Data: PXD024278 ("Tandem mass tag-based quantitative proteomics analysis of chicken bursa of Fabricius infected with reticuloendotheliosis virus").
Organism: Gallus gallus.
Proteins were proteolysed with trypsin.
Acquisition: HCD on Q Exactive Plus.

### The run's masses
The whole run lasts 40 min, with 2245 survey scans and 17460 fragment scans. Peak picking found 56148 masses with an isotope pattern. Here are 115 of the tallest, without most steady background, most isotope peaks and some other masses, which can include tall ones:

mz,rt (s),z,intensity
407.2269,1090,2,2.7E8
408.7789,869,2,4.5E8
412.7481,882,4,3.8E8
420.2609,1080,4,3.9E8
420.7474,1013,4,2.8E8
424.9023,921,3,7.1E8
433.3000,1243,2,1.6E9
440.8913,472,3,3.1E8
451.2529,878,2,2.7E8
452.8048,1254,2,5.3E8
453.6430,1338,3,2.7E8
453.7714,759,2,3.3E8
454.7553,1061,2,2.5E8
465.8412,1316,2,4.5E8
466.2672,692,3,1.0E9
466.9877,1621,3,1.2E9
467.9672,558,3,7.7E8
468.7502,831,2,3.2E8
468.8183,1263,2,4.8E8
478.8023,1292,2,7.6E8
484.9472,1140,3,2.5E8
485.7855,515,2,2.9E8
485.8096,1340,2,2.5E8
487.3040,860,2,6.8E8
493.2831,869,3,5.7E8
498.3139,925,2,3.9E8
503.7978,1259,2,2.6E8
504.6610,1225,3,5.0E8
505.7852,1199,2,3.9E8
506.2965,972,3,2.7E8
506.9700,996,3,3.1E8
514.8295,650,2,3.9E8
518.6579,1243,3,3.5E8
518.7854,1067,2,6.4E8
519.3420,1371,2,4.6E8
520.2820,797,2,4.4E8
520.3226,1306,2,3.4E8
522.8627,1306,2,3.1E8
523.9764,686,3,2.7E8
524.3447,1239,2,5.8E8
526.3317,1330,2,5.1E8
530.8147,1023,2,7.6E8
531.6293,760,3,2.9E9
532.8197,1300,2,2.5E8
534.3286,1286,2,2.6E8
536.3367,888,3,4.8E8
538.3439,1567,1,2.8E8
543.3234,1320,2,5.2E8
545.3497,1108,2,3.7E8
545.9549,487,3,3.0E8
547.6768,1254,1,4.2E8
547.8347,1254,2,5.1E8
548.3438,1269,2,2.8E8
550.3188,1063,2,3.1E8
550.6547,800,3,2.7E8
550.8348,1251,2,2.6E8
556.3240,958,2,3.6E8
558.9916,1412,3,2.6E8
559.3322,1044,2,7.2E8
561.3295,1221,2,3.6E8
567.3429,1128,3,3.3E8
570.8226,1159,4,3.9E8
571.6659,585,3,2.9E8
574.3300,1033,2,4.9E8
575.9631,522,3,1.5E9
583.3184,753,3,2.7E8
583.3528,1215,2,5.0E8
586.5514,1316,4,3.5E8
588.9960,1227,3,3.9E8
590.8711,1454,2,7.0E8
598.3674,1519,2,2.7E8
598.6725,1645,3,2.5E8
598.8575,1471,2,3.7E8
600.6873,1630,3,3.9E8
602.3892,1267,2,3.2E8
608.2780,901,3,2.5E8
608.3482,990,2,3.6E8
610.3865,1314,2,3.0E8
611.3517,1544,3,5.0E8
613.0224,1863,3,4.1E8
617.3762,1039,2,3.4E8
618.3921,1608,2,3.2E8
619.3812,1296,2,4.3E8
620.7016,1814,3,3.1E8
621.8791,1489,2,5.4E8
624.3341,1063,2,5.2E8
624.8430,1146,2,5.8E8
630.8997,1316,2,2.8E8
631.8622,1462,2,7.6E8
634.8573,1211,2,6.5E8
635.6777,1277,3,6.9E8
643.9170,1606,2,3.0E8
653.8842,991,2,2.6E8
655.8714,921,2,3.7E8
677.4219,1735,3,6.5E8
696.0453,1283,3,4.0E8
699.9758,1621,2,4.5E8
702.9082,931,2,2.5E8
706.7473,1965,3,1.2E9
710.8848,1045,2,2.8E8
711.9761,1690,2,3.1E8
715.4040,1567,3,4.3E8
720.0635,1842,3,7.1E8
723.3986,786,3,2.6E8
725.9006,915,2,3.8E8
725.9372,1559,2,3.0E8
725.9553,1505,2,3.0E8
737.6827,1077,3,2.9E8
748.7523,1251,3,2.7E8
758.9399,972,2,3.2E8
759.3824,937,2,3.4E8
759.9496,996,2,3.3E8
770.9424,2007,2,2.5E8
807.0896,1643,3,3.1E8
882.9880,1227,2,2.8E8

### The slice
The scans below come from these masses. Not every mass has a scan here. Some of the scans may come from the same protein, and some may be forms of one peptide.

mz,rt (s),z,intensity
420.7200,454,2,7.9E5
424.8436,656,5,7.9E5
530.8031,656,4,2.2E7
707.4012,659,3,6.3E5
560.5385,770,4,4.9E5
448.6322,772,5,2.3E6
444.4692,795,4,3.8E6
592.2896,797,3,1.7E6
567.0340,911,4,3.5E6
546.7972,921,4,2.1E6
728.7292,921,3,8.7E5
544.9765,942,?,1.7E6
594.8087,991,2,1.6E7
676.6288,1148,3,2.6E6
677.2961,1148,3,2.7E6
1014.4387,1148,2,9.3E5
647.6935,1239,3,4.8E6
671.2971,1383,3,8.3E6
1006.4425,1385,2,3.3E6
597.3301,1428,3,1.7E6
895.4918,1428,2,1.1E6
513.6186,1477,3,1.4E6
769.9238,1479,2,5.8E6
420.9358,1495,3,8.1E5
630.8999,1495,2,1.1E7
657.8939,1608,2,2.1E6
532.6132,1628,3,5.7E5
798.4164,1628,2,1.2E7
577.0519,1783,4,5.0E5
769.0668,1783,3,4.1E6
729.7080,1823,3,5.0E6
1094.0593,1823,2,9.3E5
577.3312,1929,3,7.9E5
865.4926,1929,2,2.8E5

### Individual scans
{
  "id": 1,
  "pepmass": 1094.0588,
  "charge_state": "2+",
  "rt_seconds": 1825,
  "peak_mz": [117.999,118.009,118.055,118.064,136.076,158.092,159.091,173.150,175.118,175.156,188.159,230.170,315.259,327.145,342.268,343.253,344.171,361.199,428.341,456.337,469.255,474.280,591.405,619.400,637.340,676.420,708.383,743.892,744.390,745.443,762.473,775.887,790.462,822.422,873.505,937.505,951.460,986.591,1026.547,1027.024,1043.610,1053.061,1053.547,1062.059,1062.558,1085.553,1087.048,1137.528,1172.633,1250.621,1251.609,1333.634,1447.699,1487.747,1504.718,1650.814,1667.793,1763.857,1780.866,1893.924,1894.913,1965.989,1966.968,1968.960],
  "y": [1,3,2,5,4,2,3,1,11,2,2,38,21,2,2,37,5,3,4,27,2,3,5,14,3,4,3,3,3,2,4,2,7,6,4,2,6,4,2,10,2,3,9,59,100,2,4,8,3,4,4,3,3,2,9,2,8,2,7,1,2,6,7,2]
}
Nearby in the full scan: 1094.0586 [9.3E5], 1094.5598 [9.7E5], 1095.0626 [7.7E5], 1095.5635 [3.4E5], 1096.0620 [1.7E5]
Hits:
#1 [TMT6plex]-ILYGNM[Oxidation]LGEENAYLWR	99%
Fragment annotation: y1 (175.12), y2 (361.20), y3 (474.28), y4 (637.34), y5 (708.38), y6 (822.42), y7 (951.46), y9 (1137.53), y10 (1250.62), b1 (343.25), b2 (456.34), b3 (619.40), b4 (676.42), b5 (790.46), b6 (937.51), y1-NH3 (158.09), y2-NH3 (344.17), y12-CH4SO (1447.70), y13-CH4SO (1504.72), y15-CH4SO (1780.87), b6-CH4SO (873.51), b7-CH4SO (986.59), b8-CH4SO (1043.61), a1 (315.26), a2 (428.34), a3 (591.41), a5 (762.47), p-CH4SO^2+ (1062.06), p-NH3^2+ (1085.55), Y immonium (136.08), W immonium (159.09), whole tag (230.17), p-CH4SO^2+ M+1 (1062.56)

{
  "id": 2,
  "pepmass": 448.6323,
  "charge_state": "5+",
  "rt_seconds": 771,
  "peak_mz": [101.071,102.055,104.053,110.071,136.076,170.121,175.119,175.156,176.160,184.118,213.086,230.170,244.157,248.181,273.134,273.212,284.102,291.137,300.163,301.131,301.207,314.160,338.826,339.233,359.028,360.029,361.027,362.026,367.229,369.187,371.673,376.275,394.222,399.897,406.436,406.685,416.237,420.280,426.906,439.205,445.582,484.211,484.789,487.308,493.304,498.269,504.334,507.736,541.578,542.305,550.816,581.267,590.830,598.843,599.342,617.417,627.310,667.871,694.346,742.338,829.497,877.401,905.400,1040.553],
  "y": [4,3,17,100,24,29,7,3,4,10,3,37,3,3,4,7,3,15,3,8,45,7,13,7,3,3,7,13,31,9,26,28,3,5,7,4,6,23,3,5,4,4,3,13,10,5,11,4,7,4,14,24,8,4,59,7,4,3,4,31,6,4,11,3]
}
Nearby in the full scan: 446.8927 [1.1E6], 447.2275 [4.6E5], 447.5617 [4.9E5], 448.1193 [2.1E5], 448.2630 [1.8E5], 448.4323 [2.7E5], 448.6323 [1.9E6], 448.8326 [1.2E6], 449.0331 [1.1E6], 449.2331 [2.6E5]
Hits:
#1 [TMT6plex]-HMEDYHPDRPDIQK[TMT6plex]	99%
Fragment annotation: y1 (376.28), y2 (504.33), y3 (617.42), y5 (829.50), y6^2+ (493.30), y7^2+ (550.82), y8^2+ (599.34), y8^3+ (399.90), y9^2+ (667.87), y9^3+ (445.58), b1 (367.23), b1^2+ (184.12), b2 (498.27), b3 (627.31), b3^2+ (314.16), b4 (742.34), b4^2+ (371.67), b5 (905.40), b11^3+ (541.58), y2-NH3 (487.31), y2-NH3^2+ (244.16), y6-NH3^2+ (484.79), y7-NH3^2+ (542.31), y8-NH3^2+ (590.83), a1 (339.23), a5 (877.40), internal PD (213.09), internal YH-CO (273.13), internal YH (301.13), internal PDR (369.19), internal DRPD (484.21), internal PDRPD (581.27), Q immonium (101.07), E immonium (102.06), M immonium (104.05), H immonium (110.07), Y immonium (136.08), whole tag (230.17)

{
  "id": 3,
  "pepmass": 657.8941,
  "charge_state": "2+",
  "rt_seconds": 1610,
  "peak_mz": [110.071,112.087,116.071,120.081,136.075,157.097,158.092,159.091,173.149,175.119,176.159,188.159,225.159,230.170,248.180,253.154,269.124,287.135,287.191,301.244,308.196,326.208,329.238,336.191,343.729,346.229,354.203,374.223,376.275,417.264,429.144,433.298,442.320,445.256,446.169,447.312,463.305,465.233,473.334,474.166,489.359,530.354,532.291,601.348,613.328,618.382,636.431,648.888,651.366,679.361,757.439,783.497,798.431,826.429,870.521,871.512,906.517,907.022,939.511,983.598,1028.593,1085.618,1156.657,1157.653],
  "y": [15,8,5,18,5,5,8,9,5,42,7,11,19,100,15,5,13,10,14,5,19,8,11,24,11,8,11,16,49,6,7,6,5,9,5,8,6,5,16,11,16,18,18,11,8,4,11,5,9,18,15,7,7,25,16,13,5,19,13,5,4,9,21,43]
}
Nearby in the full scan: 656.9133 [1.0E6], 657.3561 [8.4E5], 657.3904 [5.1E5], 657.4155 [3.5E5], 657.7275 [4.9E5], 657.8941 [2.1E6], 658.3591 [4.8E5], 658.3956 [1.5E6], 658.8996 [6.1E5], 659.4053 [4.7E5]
Hits:
#1 [TMT6plex]-GSASFFLK[TMT6plex]	99%
Fragment annotation: y1 (376.28), y2 (489.36), y3 (636.43), y4 (783.50), y5 (870.52), y7 (1028.59), b1 (287.19), b2 (374.22), b3 (445.26), b4 (532.29), b5 (679.36), b6 (826.43), b7 (939.51), a2 (346.23), a3 (417.26), a5 (651.37), a6 (798.43), p-H2O^2+ (648.89), F immonium (120.08), whole tag (230.17)

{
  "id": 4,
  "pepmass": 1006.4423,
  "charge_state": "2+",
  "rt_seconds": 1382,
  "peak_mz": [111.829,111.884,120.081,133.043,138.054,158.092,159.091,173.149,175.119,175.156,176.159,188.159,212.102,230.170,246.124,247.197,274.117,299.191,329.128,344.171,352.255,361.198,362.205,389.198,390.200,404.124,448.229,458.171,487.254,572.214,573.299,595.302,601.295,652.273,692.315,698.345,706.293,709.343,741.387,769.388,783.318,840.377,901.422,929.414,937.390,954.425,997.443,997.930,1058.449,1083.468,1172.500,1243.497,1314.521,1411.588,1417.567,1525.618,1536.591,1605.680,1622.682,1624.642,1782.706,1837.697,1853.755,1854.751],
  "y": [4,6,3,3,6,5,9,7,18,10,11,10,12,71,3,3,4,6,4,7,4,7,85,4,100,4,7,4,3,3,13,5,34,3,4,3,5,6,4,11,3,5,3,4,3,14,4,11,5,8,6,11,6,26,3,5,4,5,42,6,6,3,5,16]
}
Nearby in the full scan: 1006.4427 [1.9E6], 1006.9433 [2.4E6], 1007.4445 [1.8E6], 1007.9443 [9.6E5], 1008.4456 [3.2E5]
Hits:
#1 [TMT6plex]-C[Carbamidomethyl]PNPAC[Carbamidomethyl]ENMNFSWR	99%
Fragment annotation: y1 (175.12), y2 (361.20), y3 (448.23), y4 (595.30), y5 (709.34), y6 (840.38), y7 (954.43), y8 (1083.47), y9 (1243.50), y10 (1314.52), y11 (1411.59), y11^2+ (706.29), y12 (1525.62), y13 (1622.68), b1 (390.20), b2 (487.25), b3 (601.30), b4 (698.35), b5 (769.39), b6 (929.41), b7 (1058.45), b8 (1172.50), b10 (1417.57), y1-NH3 (158.09), y2-NH3 (344.17), y5-NH3 (692.32), y7-NH3 (937.39), a1 (362.21), a3 (573.30), a5 (741.39), a6 (901.42), p-H2O^2+ (997.44), p-NH3^2+ (997.93), internal PN (212.10), internal SW-CO (246.12), internal SW (274.12), internal PAC[Carbamidomethyl] (329.13), internal C[Carbamidomethyl]EN (404.12), internal PAC[Carbamidomethyl]E (458.17), internal PAC[Carbamidomethyl]EN (572.21), F immonium (120.08), C(cam) immonium (133.04), W immonium (159.09), whole tag (230.17)

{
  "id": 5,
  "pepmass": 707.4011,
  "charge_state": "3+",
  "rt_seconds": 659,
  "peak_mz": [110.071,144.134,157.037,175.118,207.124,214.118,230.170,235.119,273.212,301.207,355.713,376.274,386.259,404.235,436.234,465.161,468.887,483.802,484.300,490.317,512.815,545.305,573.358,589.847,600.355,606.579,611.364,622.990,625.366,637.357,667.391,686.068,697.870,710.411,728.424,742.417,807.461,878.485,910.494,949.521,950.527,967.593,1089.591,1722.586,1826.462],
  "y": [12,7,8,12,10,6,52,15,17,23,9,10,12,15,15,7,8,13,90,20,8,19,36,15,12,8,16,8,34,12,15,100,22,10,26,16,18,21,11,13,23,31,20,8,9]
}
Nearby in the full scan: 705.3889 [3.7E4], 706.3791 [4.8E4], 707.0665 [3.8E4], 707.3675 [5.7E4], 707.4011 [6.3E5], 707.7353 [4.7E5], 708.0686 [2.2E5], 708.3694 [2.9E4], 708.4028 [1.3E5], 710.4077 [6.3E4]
Hits:
#1 [TMT6plex]-APK[TMT6plex]PDGPGAPHM[Oxidation]GGK[TMT6plex]	99%
Fragment annotation: y1 (376.27), y3 (490.32), y4 (637.36), y6^2+ (436.23), y14^2+ (910.49), b1 (301.21), b5 (967.59), b5^2+ (484.30), b6^2+ (512.82), b8^2+ (589.85), b9^2+ (625.37), b11^2+ (742.42), y5-CH4SO (710.41), y6-CH4SO (807.46), y6-CH4SO^2+ (404.24), y10-CH4SO (1089.59), a1 (273.21), p-CH4SO^3+ (686.07), internal PK[TMT6plex]PD (667.39), H immonium (110.07), whole tag (230.17)

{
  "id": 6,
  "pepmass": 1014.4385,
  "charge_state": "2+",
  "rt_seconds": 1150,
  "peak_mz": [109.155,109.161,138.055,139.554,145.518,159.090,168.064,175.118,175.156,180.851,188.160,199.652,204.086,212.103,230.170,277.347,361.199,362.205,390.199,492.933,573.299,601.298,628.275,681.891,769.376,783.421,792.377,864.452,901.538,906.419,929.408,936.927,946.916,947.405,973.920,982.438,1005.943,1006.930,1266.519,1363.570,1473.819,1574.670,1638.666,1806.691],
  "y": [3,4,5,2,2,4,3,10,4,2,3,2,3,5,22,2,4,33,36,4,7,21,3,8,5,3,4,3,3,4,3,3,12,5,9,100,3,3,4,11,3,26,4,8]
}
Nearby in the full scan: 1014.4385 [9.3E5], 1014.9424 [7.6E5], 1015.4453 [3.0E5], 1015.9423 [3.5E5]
Relative to scan 4, this peptide measures about 15.99 Da heavier. Recurring here: scan 4's b1, b3, b5, b6, y1 and y2. Shifted by that mass: scan 4's y13 to 1638.67.
Hits:
#1 [TMT6plex]-C[Carbamidomethyl]PNPAC[Carbamidomethyl]ENM[Oxidation]NFSWR	90%
Fragment annotation: y1 (175.12), y2 (361.20), y13 (1638.67), b1 (390.20), b3 (601.30), b5 (769.38), b6 (929.41), y6-CH4SO (792.38), y7-CH4SO (906.42), y10-CH4SO (1266.52), y11-CH4SO (1363.57), y13-CH4SO (1574.67), a1 (362.21), a3 (573.30), p-CH4SO^2+ (982.44), p-NH3^2+ (1005.94), W immonium (159.09), whole tag (230.17)

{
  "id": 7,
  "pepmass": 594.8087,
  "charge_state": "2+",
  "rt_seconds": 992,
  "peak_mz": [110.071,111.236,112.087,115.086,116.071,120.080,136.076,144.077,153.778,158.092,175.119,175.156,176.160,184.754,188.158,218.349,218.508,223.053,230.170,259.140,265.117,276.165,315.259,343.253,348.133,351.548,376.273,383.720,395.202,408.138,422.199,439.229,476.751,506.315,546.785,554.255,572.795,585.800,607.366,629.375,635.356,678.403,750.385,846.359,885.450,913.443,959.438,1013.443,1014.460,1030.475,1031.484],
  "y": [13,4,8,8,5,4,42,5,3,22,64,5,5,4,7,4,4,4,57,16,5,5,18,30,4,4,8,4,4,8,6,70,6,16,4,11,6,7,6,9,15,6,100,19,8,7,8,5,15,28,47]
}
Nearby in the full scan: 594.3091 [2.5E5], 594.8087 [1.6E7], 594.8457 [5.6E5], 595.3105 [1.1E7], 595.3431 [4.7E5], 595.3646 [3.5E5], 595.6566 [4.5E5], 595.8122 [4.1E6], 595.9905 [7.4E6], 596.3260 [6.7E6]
Hits:
#1 [TMT6plex]-LYEDYTR	99%
Fragment annotation: y1 (175.12), y2 (276.17), y3 (439.23), y4 (554.26), y6 (846.36), b1 (343.25), b2 (506.32), b3 (635.36), b4 (750.39), b5 (913.44), y1-NH3 (158.09), y2-NH3 (259.14), y3-NH3 (422.20), a1 (315.26), a3 (607.37), a5 (885.45), p-H2O^2+ (585.80), internal YT (265.12), internal YED (408.14), R-NH3 immonium (112.09), Y immonium (136.08), whole tag (230.17)

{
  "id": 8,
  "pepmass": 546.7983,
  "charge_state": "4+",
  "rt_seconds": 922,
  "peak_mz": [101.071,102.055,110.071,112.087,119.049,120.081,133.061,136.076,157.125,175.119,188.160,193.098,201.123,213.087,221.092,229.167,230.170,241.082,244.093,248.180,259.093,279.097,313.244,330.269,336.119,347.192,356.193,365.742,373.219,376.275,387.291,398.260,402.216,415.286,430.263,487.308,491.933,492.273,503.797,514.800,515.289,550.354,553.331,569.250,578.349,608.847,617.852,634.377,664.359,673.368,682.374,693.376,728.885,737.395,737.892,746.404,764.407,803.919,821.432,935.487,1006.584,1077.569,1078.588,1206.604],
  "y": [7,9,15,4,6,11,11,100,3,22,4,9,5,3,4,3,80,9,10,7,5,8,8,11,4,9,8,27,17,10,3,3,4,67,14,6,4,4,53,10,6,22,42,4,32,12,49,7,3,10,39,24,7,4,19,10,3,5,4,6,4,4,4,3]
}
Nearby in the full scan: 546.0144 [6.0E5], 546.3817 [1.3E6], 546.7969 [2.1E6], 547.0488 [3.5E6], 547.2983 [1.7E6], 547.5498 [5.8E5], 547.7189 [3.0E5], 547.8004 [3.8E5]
Hits:
#1 K[TMT6plex]GYDQEEVFEK[TMT6plex]PTR	99%
Fragment annotation: y1 (175.12), y3 (373.22), y4^2+ (365.74), y5^2+ (430.26), y6 (1006.58), y6^2+ (503.80), y7^2+ (553.33), y8^2+ (617.85), y9^2+ (682.37), y10^2+ (746.40), y11^2+ (803.92), b2 (415.29), b3 (578.35), b4 (693.38), b4^2+ (347.19), b5 (821.43), y3-NH3 (356.19), y8-H2O^2+ (608.85), y9-H2O^2+ (673.37), y10-H2O^2+ (737.40), y10-NH3^2+ (737.89), b2-NH3 (398.26), b5-H2O^2+ (402.22), a1 (330.27), a2 (387.29), a3 (550.35), internal GY-CO (193.10), internal GY (221.09), internal EE-H2O (241.08), internal DQ (244.09), internal EE (259.09), internal YD (279.10), internal GYD (336.12), internal EK[TMT6plex] (487.31), internal FEK[TMT6plex] (634.38), Q immonium (101.07), E immonium (102.06), R-NH3 immonium (112.09), F immonium (120.08), Y immonium (136.08), whole tag (230.17)

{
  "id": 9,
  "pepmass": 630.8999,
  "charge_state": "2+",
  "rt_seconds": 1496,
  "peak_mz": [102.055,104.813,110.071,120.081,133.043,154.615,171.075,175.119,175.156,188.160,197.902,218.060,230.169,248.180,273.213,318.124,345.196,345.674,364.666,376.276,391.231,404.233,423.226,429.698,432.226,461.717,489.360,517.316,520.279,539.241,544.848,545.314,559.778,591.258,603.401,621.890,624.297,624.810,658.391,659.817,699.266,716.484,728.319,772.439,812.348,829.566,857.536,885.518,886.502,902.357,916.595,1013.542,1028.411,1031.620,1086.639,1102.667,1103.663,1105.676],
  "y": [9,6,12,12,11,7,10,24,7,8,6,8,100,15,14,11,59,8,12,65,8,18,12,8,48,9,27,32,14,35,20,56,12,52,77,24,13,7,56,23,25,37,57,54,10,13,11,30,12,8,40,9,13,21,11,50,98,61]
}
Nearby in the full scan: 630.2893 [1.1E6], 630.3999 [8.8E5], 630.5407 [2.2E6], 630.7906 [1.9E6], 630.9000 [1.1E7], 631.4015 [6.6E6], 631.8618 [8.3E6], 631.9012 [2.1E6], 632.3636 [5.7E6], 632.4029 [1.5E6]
Hits:
#1 [TMT6plex]-DSLINLK[TMT6plex]	99%
Fragment annotation: y1 (376.28), y2 (489.36), y3 (603.40), y4 (716.48), y5 (829.57), y6 (916.60), b1 (345.20), b2 (432.23), b3 (545.31), b4 (658.39), b5 (772.44), b6 (885.52), a2 (404.23), a3 (517.32), p-H2O^2+ (621.89), whole tag (230.17)

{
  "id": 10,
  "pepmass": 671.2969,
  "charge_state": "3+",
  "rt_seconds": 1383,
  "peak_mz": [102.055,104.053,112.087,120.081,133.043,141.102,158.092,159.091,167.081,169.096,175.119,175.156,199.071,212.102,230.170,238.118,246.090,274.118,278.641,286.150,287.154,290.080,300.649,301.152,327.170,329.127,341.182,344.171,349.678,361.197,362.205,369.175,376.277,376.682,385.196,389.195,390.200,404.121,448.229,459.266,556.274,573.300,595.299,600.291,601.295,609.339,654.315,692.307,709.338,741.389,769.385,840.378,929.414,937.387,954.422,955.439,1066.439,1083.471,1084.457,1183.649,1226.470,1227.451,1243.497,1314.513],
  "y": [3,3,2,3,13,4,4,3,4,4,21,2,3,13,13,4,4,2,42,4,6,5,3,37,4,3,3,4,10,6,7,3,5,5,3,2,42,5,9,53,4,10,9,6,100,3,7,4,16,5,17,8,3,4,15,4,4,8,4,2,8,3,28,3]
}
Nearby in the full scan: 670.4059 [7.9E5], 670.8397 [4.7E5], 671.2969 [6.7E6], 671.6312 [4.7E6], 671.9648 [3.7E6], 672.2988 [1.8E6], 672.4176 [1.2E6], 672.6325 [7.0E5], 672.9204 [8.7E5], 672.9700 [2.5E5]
Same neutral mass as scan 4, in a different charge state and at about the same time. Shared peaks include scan 4's y2, y3, y4, y5, y6, y7, y8 and y9.
Hits:
#1 [TMT6plex]-C[Carbamidomethyl]PNPAC[Carbamidomethyl]ENMNFSWR	99%
Fragment annotation: y1 (175.12), y2 (361.20), y3 (448.23), y4 (595.30), y5 (709.34), y6 (840.38), y7 (954.42), y8 (1083.47), y9 (1243.50), b1 (390.20), b3 (601.30), b5 (769.39), b6 (929.41), y1-NH3 (158.09), y2-NH3 (344.17), y5-NH3 (692.31), y7-NH3 (937.39), y8-NH3 (1066.44), y9-NH3 (1226.47), a1 (362.21), a3 (573.30), a5 (741.39), internal PA-CO (141.10), internal PA (169.10), internal PN (212.10), internal NM (246.09), internal SW (274.12), internal C[Carbamidomethyl]E (290.08), internal PAC[Carbamidomethyl] (329.13), internal C[Carbamidomethyl]EN (404.12), E immonium (102.06), M immonium (104.05), R-NH3 immonium (112.09), F immonium (120.08), C(cam) immonium (133.04), W immonium (159.09), whole tag (230.17)

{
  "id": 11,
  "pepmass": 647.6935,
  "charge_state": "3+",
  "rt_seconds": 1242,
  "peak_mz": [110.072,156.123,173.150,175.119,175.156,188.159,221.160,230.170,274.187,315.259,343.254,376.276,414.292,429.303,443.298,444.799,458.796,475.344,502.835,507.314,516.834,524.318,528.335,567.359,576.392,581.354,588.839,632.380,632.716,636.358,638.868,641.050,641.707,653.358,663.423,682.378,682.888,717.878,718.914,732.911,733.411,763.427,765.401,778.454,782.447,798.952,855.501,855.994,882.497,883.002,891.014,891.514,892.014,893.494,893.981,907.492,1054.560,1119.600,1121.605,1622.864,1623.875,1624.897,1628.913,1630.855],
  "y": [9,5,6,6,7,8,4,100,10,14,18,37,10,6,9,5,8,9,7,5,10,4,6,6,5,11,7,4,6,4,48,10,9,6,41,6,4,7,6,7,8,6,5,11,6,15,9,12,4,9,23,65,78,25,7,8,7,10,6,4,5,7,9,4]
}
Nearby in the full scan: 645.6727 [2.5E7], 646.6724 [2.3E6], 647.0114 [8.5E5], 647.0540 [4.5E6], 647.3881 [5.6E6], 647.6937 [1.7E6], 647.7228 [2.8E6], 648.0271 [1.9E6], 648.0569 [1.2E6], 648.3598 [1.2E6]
Hits:
#1 [TMT6plex]-K[TMT6plex]LSEMEEEMK[TMT6plex]	85%
Fragment annotation: y1 (376.28), y2 (507.31), y3 (636.36), y4 (765.40), b4^2+ (458.80), b5^2+ (524.32), b6^2+ (588.84), b7^2+ (653.36), b8^2+ (717.88), whole tag (230.17)
Likely also present: [TMT6plex]-LANK[TMT6plex]FEDSTVK[TMT6plex] [z=3] - b2 (414.29), y2 (475.34), b3 (528.34), y3 (576.39), y4 (663.42), y5 (778.45), y6 (907.49), y7 (1054.56)

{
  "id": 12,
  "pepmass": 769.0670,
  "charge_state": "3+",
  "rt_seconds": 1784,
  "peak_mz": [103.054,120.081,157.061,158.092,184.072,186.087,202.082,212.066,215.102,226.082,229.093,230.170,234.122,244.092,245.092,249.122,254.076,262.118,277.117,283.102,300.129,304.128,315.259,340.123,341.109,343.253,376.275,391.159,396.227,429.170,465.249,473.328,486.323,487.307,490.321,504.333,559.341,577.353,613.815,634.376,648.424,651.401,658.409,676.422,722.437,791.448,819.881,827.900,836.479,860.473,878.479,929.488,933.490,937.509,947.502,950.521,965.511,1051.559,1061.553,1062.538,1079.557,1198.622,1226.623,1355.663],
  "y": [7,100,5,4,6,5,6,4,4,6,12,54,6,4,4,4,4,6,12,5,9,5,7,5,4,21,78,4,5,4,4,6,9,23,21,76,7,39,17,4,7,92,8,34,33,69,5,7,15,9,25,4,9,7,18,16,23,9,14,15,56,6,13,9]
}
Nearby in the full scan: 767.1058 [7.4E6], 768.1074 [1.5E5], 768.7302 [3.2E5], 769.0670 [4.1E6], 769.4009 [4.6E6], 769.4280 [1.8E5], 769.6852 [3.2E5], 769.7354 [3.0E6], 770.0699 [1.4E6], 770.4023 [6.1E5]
Hits:
#1 [TMT6plex]-LFSVDSSNFENNAFQK[TMT6plex]	99%
Fragment annotation: y1 (376.28), y2 (504.33), y3 (651.40), y4 (722.44), y5 (836.48), y6 (950.52), y8^2+ (613.82), b1 (343.25), b2 (490.32), b3 (577.35), b4 (676.42), b5 (791.45), b6 (878.48), b7 (965.51), b8 (1079.56), b9 (1226.62), b10 (1355.66), y2-H2O (486.32), y2-NH3 (487.31), y3-NH3 (634.38), y6-NH3 (933.49), b3-H2O (559.34), b4-H2O (658.41), b6-H2O (860.47), b7-H2O (947.50), a1 (315.26), a4 (648.42), a8 (1051.56), a9 (1198.62), internal NA-CO (158.09), internal SN-H2O (184.07), internal NA (186.09), internal SN (202.08), internal VD (215.10), internal EN-H2O (226.08), internal NN (229.09), internal NF-CO (234.12), internal EN (244.09), internal FE-CO (249.12), internal NF (262.12), internal FE (277.12), internal NNA (300.13), internal NFE (391.16), internal ENNA (429.17), F immonium (120.08), whole tag (230.17)

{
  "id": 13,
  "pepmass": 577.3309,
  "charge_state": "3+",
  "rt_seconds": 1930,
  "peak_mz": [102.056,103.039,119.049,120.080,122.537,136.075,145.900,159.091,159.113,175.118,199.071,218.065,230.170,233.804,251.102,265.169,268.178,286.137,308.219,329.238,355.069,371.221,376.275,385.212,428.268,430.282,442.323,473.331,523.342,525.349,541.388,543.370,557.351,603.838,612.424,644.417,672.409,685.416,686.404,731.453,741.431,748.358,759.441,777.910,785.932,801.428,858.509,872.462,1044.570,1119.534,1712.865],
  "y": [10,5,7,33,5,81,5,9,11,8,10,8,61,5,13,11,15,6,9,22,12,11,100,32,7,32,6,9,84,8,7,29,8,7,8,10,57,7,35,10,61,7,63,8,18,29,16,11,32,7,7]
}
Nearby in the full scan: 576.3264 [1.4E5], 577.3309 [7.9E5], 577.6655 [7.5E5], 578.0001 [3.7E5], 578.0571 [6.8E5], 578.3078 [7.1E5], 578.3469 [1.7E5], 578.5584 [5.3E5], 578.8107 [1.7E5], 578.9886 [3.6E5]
Hits:
#1 [TMT6plex]-VTIESVADYFK[TMT6plex]	99%
Fragment annotation: y1 (376.28), y2 (523.34), y3 (686.40), y4 (801.43), y5 (872.46), b1 (329.24), b2 (430.28), b3 (543.37), b4 (672.41), b5 (759.44), b6 (858.51), b8 (1044.57), b5-H2O (741.43), a4 (644.42), internal VAD (286.14), E immonium (102.06), F immonium (120.08), Y immonium (136.08), whole tag (230.17)

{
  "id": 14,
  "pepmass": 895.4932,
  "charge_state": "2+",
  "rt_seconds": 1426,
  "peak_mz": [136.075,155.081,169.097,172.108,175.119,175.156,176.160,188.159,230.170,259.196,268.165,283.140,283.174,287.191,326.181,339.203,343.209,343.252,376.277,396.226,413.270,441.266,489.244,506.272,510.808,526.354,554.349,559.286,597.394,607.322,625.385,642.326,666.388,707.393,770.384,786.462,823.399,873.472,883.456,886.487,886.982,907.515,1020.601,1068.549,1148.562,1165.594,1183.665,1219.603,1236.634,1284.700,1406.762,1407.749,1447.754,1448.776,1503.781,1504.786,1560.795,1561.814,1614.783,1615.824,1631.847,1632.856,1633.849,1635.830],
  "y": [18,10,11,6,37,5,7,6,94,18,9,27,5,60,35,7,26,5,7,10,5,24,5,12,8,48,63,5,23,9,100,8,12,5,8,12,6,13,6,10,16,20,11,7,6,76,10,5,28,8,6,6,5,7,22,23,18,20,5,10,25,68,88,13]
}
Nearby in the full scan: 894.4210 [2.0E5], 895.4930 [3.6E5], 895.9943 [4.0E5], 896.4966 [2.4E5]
Hits:
#1 [TMT6plex]-GPGLAPGQLYTYPAR	99%
Fragment annotation: y1 (175.12), y3 (343.21), y4 (506.27), y5 (607.32), y6 (770.38), y7 (883.46), y9 (1068.55), y10 (1165.59), y11 (1236.63), y13 (1406.76), y14 (1503.78), b1 (287.19), b3 (441.27), b4 (554.35), b5 (625.39), b8 (907.52), b9 (1020.60), b10 (1183.67), b11 (1284.70), b12 (1447.75), y3-NH3 (326.18), y4-NH3 (489.24), y10-NH3 (1148.56), y11-NH3 (1219.60), a1 (259.20), a3 (413.27), a4 (526.35), a5 (597.39), p-H2O^2+ (886.49), p-NH3^2+ (886.98), internal PG (155.08), internal AP (169.10), internal PGL (268.17), internal PGQ (283.14), internal PGLA (339.20), internal PGQL (396.23), internal PGQLY (559.29), Y immonium (136.08), whole tag (230.17), y14 M+1 (1504.79)

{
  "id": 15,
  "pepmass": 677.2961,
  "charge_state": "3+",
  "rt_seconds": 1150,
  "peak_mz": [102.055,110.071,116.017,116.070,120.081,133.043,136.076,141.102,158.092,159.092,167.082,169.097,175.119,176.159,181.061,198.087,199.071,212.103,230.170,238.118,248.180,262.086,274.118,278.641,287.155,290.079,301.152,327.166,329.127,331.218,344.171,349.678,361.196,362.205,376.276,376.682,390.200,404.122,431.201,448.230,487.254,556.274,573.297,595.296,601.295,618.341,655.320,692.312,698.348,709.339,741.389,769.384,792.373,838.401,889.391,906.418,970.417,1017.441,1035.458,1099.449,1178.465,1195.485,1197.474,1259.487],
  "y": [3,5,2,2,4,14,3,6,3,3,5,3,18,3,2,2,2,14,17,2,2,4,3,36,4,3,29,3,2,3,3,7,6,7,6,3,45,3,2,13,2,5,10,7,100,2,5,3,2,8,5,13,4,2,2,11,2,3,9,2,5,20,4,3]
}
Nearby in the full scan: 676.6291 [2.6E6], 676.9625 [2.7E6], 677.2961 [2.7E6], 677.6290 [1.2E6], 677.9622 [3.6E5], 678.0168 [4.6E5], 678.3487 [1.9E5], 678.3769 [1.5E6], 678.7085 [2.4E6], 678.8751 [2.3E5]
Hits:
#1 [TMT6plex]-C[Carbamidomethyl]PNPAC[Carbamidomethyl]ENM[Oxidation]NFSWR at M+2	99%
Fragment annotation: y1 (175.12), y2 (361.20), y3 (448.23), y4 (595.30), y5 (709.34), y7 (970.42), y8 (1099.45), y9 (1259.49), b1 (390.20), b2 (487.25), b3 (601.30), b4 (698.35), b5 (769.38), y1-NH3 (158.09), y2-NH3 (344.17), y3-NH3 (431.20), y5-NH3 (692.31), y6-CH4SO (792.37), y7-CH4SO (906.42), y8-CH4SO (1035.46), y9-CH4SO (1195.49), a1 (362.21), a3 (573.30), a5 (741.39), internal PA-CO (141.10), internal PA (169.10), internal PN (212.10), internal NM[Oxidation] (262.09), internal SW (274.12), internal C[Carbamidomethyl]E (290.08), internal PAC[Carbamidomethyl] (329.13), internal C[Carbamidomethyl]EN (404.12), E immonium (102.06), F immonium (120.08), C(cam) immonium (133.04), W immonium (159.09), whole tag (230.17)

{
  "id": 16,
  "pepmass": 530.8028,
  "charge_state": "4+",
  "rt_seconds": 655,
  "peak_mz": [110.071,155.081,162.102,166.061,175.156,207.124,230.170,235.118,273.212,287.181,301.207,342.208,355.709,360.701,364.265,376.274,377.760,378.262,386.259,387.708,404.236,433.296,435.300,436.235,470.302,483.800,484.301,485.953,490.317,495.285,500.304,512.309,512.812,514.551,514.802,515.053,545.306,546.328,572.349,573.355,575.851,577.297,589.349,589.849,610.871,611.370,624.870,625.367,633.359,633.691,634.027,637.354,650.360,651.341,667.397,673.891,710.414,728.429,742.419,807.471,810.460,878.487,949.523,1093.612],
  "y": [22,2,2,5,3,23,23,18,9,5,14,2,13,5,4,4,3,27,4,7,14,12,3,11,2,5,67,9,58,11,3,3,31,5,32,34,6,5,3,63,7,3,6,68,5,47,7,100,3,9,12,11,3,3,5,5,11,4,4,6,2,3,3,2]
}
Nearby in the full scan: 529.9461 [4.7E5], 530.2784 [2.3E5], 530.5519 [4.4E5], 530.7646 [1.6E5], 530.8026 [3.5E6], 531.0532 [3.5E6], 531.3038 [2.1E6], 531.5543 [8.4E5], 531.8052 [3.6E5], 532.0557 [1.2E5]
The same neutral mass as scan 5, at another charge and at about the same time. Shared peaks include scan 5's b6^2+, b8^2+, b9^2+, b11^2+, y1, y3, y4 and y6^2+.
Hits:
#1 [TMT6plex]-APK[TMT6plex]PDGPGAPHM[Oxidation]GGK[TMT6plex]	99%
Fragment annotation: y1 (376.27), y2 (433.30), y3 (490.32), y4 (637.35), y5^2+ (387.71), y6^2+ (436.24), y10^2+ (577.30), b1 (301.21), b3^2+ (378.26), b5^2+ (484.30), b6^2+ (512.81), b8^2+ (589.85), b9^2+ (625.37), b10^2+ (673.89), b11^2+ (742.42), b11^3+ (495.29), y4-CH4SO (573.36), y5-CH4SO (710.41), y5-CH4SO^2+ (355.71), y6-CH4SO^2+ (404.24), y10-CH4SO^2+ (545.31), a1 (273.21), p-CH4SO^4+ (514.80), internal GP (155.08), internal PH-CO (207.12), internal PH (235.12), internal PK[TMT6plex]PD (667.40), H immonium (110.07), whole tag (230.17), p-CH4SO^4+ M+1 (515.05)

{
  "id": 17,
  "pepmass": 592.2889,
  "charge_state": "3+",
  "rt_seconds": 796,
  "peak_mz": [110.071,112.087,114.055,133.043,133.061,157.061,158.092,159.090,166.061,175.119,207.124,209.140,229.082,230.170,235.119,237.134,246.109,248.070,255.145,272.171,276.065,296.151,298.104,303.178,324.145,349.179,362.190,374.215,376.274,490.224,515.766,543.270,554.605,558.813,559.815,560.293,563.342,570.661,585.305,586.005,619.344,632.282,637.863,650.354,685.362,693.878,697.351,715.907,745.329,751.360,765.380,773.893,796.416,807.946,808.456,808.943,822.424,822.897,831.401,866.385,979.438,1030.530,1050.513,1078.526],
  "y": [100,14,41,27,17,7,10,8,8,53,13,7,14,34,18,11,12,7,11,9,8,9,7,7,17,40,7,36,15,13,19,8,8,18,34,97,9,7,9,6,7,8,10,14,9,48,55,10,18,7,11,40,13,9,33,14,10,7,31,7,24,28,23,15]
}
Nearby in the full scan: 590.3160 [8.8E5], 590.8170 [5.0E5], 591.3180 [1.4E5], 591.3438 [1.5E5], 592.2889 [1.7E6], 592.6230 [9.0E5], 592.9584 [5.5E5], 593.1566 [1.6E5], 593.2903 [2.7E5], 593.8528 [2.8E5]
Hits:
#1 [Acetyl]-ADC[Carbamidomethyl]SLRPHVHWAQR	99%
Fragment annotation: y1 (175.12), y2 (303.18), y3 (374.22), y4 (560.29), y5 (697.35), y5^2+ (349.18), y6 (796.42), y8 (1030.53), y8^2+ (515.77), y11^2+ (693.88), y12^2+ (773.89), y13^2+ (831.40), y13^3+ (554.61), b1 (114.06), b2 (229.08), b6 (745.33), b8 (979.44), b8^2+ (490.22), y1-NH3 (158.09), y4-NH3 (543.27), y9-NH3^2+ (585.31), y11-NH3^2+ (685.36), y12-NH3^2+ (765.38), y13-NH3^2+ (822.90), internal PH-CO (207.12), internal HV-CO (209.14), internal PH (235.12), internal HV (237.13), internal C[Carbamidomethyl]S (248.07), internal DC[Carbamidomethyl] (276.07), internal HW-CO (296.15), internal HW (324.15), H immonium (110.07), R-NH3 immonium (112.09), C(cam) immonium (133.04), W immonium (159.09)

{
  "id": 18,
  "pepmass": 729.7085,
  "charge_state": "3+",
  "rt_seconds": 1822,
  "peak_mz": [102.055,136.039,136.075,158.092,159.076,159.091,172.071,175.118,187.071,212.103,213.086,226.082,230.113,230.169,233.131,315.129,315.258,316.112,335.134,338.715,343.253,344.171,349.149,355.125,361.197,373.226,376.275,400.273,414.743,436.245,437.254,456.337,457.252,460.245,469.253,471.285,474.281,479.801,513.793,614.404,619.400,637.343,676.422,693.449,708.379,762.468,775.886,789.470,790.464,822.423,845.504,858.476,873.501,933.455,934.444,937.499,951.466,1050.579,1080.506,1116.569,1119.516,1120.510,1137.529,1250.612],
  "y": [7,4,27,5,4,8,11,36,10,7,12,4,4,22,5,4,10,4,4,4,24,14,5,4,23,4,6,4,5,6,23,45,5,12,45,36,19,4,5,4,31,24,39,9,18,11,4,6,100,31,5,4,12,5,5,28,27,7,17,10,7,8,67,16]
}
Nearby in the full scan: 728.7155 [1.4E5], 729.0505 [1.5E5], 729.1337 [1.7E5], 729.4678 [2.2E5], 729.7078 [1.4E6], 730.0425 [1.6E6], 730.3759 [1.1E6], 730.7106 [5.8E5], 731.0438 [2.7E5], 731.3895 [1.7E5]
The same neutral mass as scan 1, at another charge and at about the same time. Shared peaks include scan 1's y2, y3, y4, y5, y6, y7, y9 and y10.
Hits:
#1 [TMT6plex]-ILYGNM[Oxidation]LGEENAYLWR	99%
Fragment annotation: y1 (175.12), y2 (361.20), y3 (474.28), y4 (637.34), y5 (708.38), y6 (822.42), y7 (951.47), y8 (1080.51), y9 (1137.53), y10 (1250.61), b1 (343.25), b2 (456.34), b3 (619.40), b4 (676.42), b5 (790.46), b6 (937.50), b7 (1050.58), y1-NH3 (158.09), y2-NH3 (344.17), y3-NH3 (457.25), y7-H2O (933.46), y7-NH3 (934.44), y9-H2O (1119.52), y9-NH3 (1120.51), b6-CH4SO (873.50), a1 (315.26), a5 (762.47), internal GE-CO (159.08), internal GN (172.07), internal GE (187.07), internal ENA (315.13), internal GEE (316.11), internal YGN (335.13), internal NAY (349.15), E immonium (102.06), Y immonium (136.08), W immonium (159.09), whole tag (230.17)

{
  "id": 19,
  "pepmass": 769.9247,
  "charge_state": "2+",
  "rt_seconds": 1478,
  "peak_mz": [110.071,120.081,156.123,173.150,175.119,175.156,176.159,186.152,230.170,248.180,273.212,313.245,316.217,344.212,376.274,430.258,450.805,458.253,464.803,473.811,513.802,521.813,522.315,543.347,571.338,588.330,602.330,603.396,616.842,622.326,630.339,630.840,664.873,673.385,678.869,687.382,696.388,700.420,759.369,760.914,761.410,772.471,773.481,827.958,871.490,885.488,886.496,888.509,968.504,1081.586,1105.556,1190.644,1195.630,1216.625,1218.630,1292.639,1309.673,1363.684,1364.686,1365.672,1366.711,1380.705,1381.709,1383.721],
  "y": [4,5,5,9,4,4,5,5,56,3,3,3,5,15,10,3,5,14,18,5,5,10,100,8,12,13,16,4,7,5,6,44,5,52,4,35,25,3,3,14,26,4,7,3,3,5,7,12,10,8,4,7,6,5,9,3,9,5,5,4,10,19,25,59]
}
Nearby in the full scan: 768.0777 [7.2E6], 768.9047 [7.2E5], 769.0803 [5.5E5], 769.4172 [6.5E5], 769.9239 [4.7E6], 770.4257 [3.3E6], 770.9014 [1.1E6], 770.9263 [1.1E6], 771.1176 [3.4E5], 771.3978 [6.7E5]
Hits:
#1 [TMT6plex]-NNLK[TMT6plex]DC[Carbamidomethyl]GLF	99%
Fragment annotation: y6 (968.50), y7 (1081.59), y8 (1195.63), b1 (344.21), b2 (458.25), b3 (571.34), b4^2+ (464.80), b5^2+ (522.32), b6^2+ (602.33), b7^2+ (630.84), b8^2+ (687.38), b5-NH3^2+ (513.80), b7-NH3^2+ (622.33), b8-NH3^2+ (678.87), a1 (316.22), a2 (430.26), a3 (543.35), p-H2O^2+ (760.91), p-NH3^2+ (761.41), internal NLK[TMT6plex]D (700.42), F immonium (120.08), whole tag (230.17)

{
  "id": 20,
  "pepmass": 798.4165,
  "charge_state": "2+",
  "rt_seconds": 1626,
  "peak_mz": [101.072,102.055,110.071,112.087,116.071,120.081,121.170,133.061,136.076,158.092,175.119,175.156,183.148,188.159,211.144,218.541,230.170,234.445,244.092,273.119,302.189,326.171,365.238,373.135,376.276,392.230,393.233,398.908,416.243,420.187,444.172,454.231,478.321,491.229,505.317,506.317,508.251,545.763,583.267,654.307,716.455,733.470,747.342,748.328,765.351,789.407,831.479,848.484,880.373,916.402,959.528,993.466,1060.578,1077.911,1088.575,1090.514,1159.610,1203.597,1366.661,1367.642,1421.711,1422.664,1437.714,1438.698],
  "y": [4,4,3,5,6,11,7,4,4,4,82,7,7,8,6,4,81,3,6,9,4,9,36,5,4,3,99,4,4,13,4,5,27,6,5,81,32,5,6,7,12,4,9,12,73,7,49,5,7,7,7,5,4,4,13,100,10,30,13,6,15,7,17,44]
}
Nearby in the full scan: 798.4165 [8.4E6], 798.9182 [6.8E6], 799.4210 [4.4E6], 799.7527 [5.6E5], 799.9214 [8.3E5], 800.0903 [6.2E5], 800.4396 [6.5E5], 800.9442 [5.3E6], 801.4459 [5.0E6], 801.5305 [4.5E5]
Hits:
#1 [TMT6plex]-YLPLDQEAFDR	99%
Fragment annotation: y1 (175.12), y4 (508.25), y6 (765.35), y7 (880.37), y8 (993.47), y9 (1090.51), y9^2+ (545.76), y10 (1203.60), b1 (393.23), b2 (506.32), b4 (716.46), b5 (831.48), b7 (1088.58), b8 (1159.61), b10 (1421.71), y1-NH3 (158.09), y2-NH3 (273.12), y3-NH3 (420.19), y4-NH3 (491.23), y6-H2O (747.34), y6-NH3 (748.33), a1 (365.24), a2 (478.32), p-H2O^2+ (789.41), internal LP-CO (183.15), internal LP (211.14), internal DQ (244.09), internal PLD (326.17), internal DQE (373.14), internal DQEA (444.17), internal PLDQ (454.23), internal PLDQE (583.27), internal PLDQEA (654.31), Q immonium (101.07), E immonium (102.06), R-NH3 immonium (112.09), F immonium (120.08), Y immonium (136.08), whole tag (230.17)

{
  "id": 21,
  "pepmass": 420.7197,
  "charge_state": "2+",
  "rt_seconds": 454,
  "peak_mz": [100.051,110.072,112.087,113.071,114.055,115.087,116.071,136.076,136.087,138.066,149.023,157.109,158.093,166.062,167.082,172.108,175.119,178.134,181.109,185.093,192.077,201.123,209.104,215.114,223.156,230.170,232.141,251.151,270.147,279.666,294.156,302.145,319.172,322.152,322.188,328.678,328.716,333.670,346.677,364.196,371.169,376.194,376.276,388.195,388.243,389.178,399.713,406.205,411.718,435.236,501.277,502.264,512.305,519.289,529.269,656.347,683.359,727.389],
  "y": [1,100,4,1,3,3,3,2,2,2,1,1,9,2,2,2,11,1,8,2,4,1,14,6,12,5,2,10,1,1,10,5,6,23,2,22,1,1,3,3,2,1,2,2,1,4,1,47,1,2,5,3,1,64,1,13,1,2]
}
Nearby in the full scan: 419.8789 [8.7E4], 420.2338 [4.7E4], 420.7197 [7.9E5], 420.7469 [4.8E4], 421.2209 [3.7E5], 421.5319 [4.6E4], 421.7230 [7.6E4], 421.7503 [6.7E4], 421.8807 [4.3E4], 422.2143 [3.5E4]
Hits:
#1 [Acetyl]-AAHLSSGR	99%
Fragment annotation: y1 (175.12), y2 (232.14), y3 (319.17), y4 (406.21), y5 (519.29), y6 (656.35), y6^2+ (328.68), y7 (727.39), y7^2+ (364.20), b1 (114.06), b2 (185.09), b3 (322.15), b4 (435.24), y1-H2O (157.11), y1-NH3 (158.09), y2-NH3 (215.11), y3-NH3 (302.15), y4-H2O (388.20), y4-NH3 (389.18), y5-H2O (501.28), y5-NH3 (502.26), b2-H2O (167.08), a3 (294.16), p-H2O^2+ (411.72), internal AH-CO (181.11), internal LS (201.12), internal AH (209.10), internal HL-CO (223.16), internal HL (251.15), internal AHL (322.19), H immonium (110.07), R-NH3 immonium (112.09)

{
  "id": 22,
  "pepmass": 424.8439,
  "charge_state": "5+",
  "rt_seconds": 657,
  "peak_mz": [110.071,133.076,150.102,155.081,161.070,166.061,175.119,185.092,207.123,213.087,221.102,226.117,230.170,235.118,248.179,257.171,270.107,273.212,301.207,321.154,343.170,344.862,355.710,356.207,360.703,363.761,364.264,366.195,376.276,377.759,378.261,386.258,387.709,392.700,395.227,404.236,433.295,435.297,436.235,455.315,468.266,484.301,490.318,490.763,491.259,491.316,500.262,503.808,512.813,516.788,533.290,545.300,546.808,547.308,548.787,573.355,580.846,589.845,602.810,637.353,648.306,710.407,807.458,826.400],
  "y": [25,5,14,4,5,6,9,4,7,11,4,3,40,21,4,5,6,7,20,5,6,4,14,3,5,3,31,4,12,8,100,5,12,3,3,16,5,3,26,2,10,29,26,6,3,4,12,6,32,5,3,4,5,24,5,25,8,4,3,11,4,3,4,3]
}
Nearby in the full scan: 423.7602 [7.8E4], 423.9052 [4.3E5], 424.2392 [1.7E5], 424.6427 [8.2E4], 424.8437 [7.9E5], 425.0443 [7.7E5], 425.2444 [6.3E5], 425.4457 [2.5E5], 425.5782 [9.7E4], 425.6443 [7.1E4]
The same neutral mass as scan 16, at another charge and at about the same time. Recurring here: scan 16's b6^2+, b8^2+, y1, y2, y3, y4, y5^2+ and y6^2+.
Hits:
#1 [TMT6plex]-APK[TMT6plex]PDGPGAPHM[Oxidation]GGK[TMT6plex]	99%
Fragment annotation: y1 (376.28), y2 (433.30), y3 (490.32), y4 (637.35), y5^2+ (387.71), y6^2+ (436.24), y8^2+ (500.26), y9^2+ (548.79), y9^3+ (366.20), b1 (301.21), b3^2+ (378.26), b5^2+ (484.30), b6^2+ (512.81), b8^2+ (589.85), y4-CH4SO (573.36), y5-CH4SO^2+ (355.71), y6-CH4SO^2+ (404.24), y8-CH4SO^2+ (468.27), y9-CH4SO^2+ (516.79), b6-H2O^2+ (503.81), b8-H2O^2+ (580.85), a1 (273.21), internal GP (155.08), internal PD-CO (185.09), internal PH-CO (207.12), internal PD (213.09), internal PGA (226.12), internal PH (235.12), internal PDG (270.11), internal PK[TMT6plex] (455.32), H immonium (110.07), whole tag (230.17)

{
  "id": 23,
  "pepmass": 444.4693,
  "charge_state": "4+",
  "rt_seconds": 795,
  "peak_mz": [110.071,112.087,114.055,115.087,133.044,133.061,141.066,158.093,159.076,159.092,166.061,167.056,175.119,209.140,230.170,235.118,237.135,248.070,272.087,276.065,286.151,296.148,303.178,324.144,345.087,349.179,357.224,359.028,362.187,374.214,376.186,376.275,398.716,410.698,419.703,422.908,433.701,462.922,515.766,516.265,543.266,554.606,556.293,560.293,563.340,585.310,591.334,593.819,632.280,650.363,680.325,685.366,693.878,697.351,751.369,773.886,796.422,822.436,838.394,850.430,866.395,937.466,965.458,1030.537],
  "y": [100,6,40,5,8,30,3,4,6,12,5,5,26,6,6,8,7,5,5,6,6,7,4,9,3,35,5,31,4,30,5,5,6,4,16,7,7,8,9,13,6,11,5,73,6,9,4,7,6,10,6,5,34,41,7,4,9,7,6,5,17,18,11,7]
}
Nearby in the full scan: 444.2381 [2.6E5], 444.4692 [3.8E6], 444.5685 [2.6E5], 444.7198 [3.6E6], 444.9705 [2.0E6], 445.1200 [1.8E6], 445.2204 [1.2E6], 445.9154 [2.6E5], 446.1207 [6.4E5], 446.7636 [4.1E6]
The same neutral mass as scan 17, in a different charge state and at about the same time. Shared peaks include scan 17's y5, y5^2+, y6, y8, y8^2+, y11^2+, y12^2+ and y13^3+.
Hits:
#1 [Acetyl]-ADC[Carbamidomethyl]SLRPHVHWAQR	99%
Fragment annotation: y1 (175.12), y2 (303.18), y3 (374.21), y4 (560.29), y5 (697.35), y5^2+ (349.18), y6 (796.42), y6^2+ (398.72), y8 (1030.54), y8^2+ (515.77), y9^2+ (593.82), y10^2+ (650.36), y11^2+ (693.88), y11^3+ (462.92), y12^2+ (773.89), y12^3+ (516.27), y13^3+ (554.61), b1 (114.06), y1-NH3 (158.09), y2-NH3 (286.15), y4-NH3 (543.27), y5-NH3 (680.33), y9-NH3^2+ (585.31), y11-NH3^2+ (685.37), internal HV-CO (209.14), internal PH (235.12), internal HV (237.14), internal C[Carbamidomethyl]S (248.07), internal DC[Carbamidomethyl] (276.07), internal HW (324.14), internal SLR (357.22), H immonium (110.07), R-NH3 immonium (112.09), C(cam) immonium (133.04), W immonium (159.09)

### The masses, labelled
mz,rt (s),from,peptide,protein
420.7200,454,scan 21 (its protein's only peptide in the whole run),[Acetyl]-AAHLSSGR,VPS33A (rests on one peptide)
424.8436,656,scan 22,[TMT6plex]-APK[TMT6plex]PDGPGAPHM[Oxidation]GGK[TMT6plex],RNA-binding protein FUS (Q6J4Y8)
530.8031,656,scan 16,[TMT6plex]-APK[TMT6plex]PDGPGAPHM[Oxidation]GGK[TMT6plex],RNA-binding protein FUS (Q6J4Y8)
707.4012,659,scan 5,[TMT6plex]-APK[TMT6plex]PDGPGAPHM[Oxidation]GGK[TMT6plex],RNA-binding protein FUS (Q6J4Y8)
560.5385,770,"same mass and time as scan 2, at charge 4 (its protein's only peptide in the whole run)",[TMT6plex]-HMEDYHPDRPDIQK[TMT6plex],ARHGEF7 (rests on one peptide)
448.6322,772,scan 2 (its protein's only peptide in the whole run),[TMT6plex]-HMEDYHPDRPDIQK[TMT6plex],ARHGEF7 (rests on one peptide)
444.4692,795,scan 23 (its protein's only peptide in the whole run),[Acetyl]-ADC[Carbamidomethyl]SLRPHVHWAQR,HACD3 (rests on one peptide)
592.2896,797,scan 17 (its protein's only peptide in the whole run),[Acetyl]-ADC[Carbamidomethyl]SLRPHVHWAQR,HACD3 (rests on one peptide)
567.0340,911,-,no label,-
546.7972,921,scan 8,K[TMT6plex]GYDQEEVFEK[TMT6plex]PTR,POLR2B
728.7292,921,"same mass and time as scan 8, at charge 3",K[TMT6plex]GYDQEEVFEK[TMT6plex]PTR,POLR2B
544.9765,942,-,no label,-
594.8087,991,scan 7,[TMT6plex]-LYEDYTR,PIK3R1
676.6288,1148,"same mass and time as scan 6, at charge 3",[TMT6plex]-C[Carbamidomethyl]PNPAC[Carbamidomethyl]ENM[Oxidation]NFSWR,RNA-binding protein FUS (Q6J4Y8)
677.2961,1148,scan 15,[TMT6plex]-C[Carbamidomethyl]PNPAC[Carbamidomethyl]ENM[Oxidation]NFSWR at M+2,RNA-binding protein FUS (Q6J4Y8)
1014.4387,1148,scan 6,[TMT6plex]-C[Carbamidomethyl]PNPAC[Carbamidomethyl]ENM[Oxidation]NFSWR,RNA-binding protein FUS (Q6J4Y8)
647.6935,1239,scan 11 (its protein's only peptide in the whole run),[TMT6plex]-K[TMT6plex]LSEMEEEMK[TMT6plex],PPP1R12B (rests on one peptide)
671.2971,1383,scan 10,[TMT6plex]-C[Carbamidomethyl]PNPAC[Carbamidomethyl]ENMNFSWR,RNA-binding protein FUS (Q6J4Y8)
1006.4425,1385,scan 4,[TMT6plex]-C[Carbamidomethyl]PNPAC[Carbamidomethyl]ENMNFSWR,RNA-binding protein FUS (Q6J4Y8)
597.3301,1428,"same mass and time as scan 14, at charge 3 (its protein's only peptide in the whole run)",[TMT6plex]-GPGLAPGQLYTYPAR,DPF3 (rests on one peptide)
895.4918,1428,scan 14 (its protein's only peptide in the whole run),[TMT6plex]-GPGLAPGQLYTYPAR,DPF3 (rests on one peptide)
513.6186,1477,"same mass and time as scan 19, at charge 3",[TMT6plex]-NNLK[TMT6plex]DC[Carbamidomethyl]GLF,GNAI1 (or a close relative)
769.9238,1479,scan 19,[TMT6plex]-NNLK[TMT6plex]DC[Carbamidomethyl]GLF,GNAI1 (or a close relative)
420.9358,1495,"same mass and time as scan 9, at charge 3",[TMT6plex]-DSLINLK[TMT6plex],CISD2
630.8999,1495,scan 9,[TMT6plex]-DSLINLK[TMT6plex],CISD2
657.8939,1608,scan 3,[TMT6plex]-GSASFFLK[TMT6plex],DENND4C
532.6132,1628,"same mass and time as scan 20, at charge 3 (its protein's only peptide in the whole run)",[TMT6plex]-YLPLDQEAFDR,SLC27A4 (rests on one peptide)
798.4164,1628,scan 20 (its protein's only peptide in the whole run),[TMT6plex]-YLPLDQEAFDR,SLC27A4 (rests on one peptide)
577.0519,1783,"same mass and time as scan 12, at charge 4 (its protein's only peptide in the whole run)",[TMT6plex]-LFSVDSSNFENNAFQK[TMT6plex],DPH5 (rests on one peptide)
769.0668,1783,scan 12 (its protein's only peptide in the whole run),[TMT6plex]-LFSVDSSNFENNAFQK[TMT6plex],DPH5 (rests on one peptide)
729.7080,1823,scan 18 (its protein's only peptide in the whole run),[TMT6plex]-ILYGNM[Oxidation]LGEENAYLWR,SLC25A3 (rests on one peptide)
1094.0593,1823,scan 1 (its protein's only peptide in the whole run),[TMT6plex]-ILYGNM[Oxidation]LGEENAYLWR,SLC25A3 (rests on one peptide)
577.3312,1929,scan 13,[TMT6plex]-VTIESVADYFK[TMT6plex],RNA-binding protein FUS (Q6J4Y8)
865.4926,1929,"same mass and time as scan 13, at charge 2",[TMT6plex]-VTIESVADYFK[TMT6plex],RNA-binding protein FUS (Q6J4Y8)

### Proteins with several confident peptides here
- Scans 4, 5, 6, 10, 13, 15, 16 and 22: 3 peptides of RNA-binding protein FUS (Q6J4Y8). These scans cover residues 264-274, 394-407 and 415-429 of its 504 residues.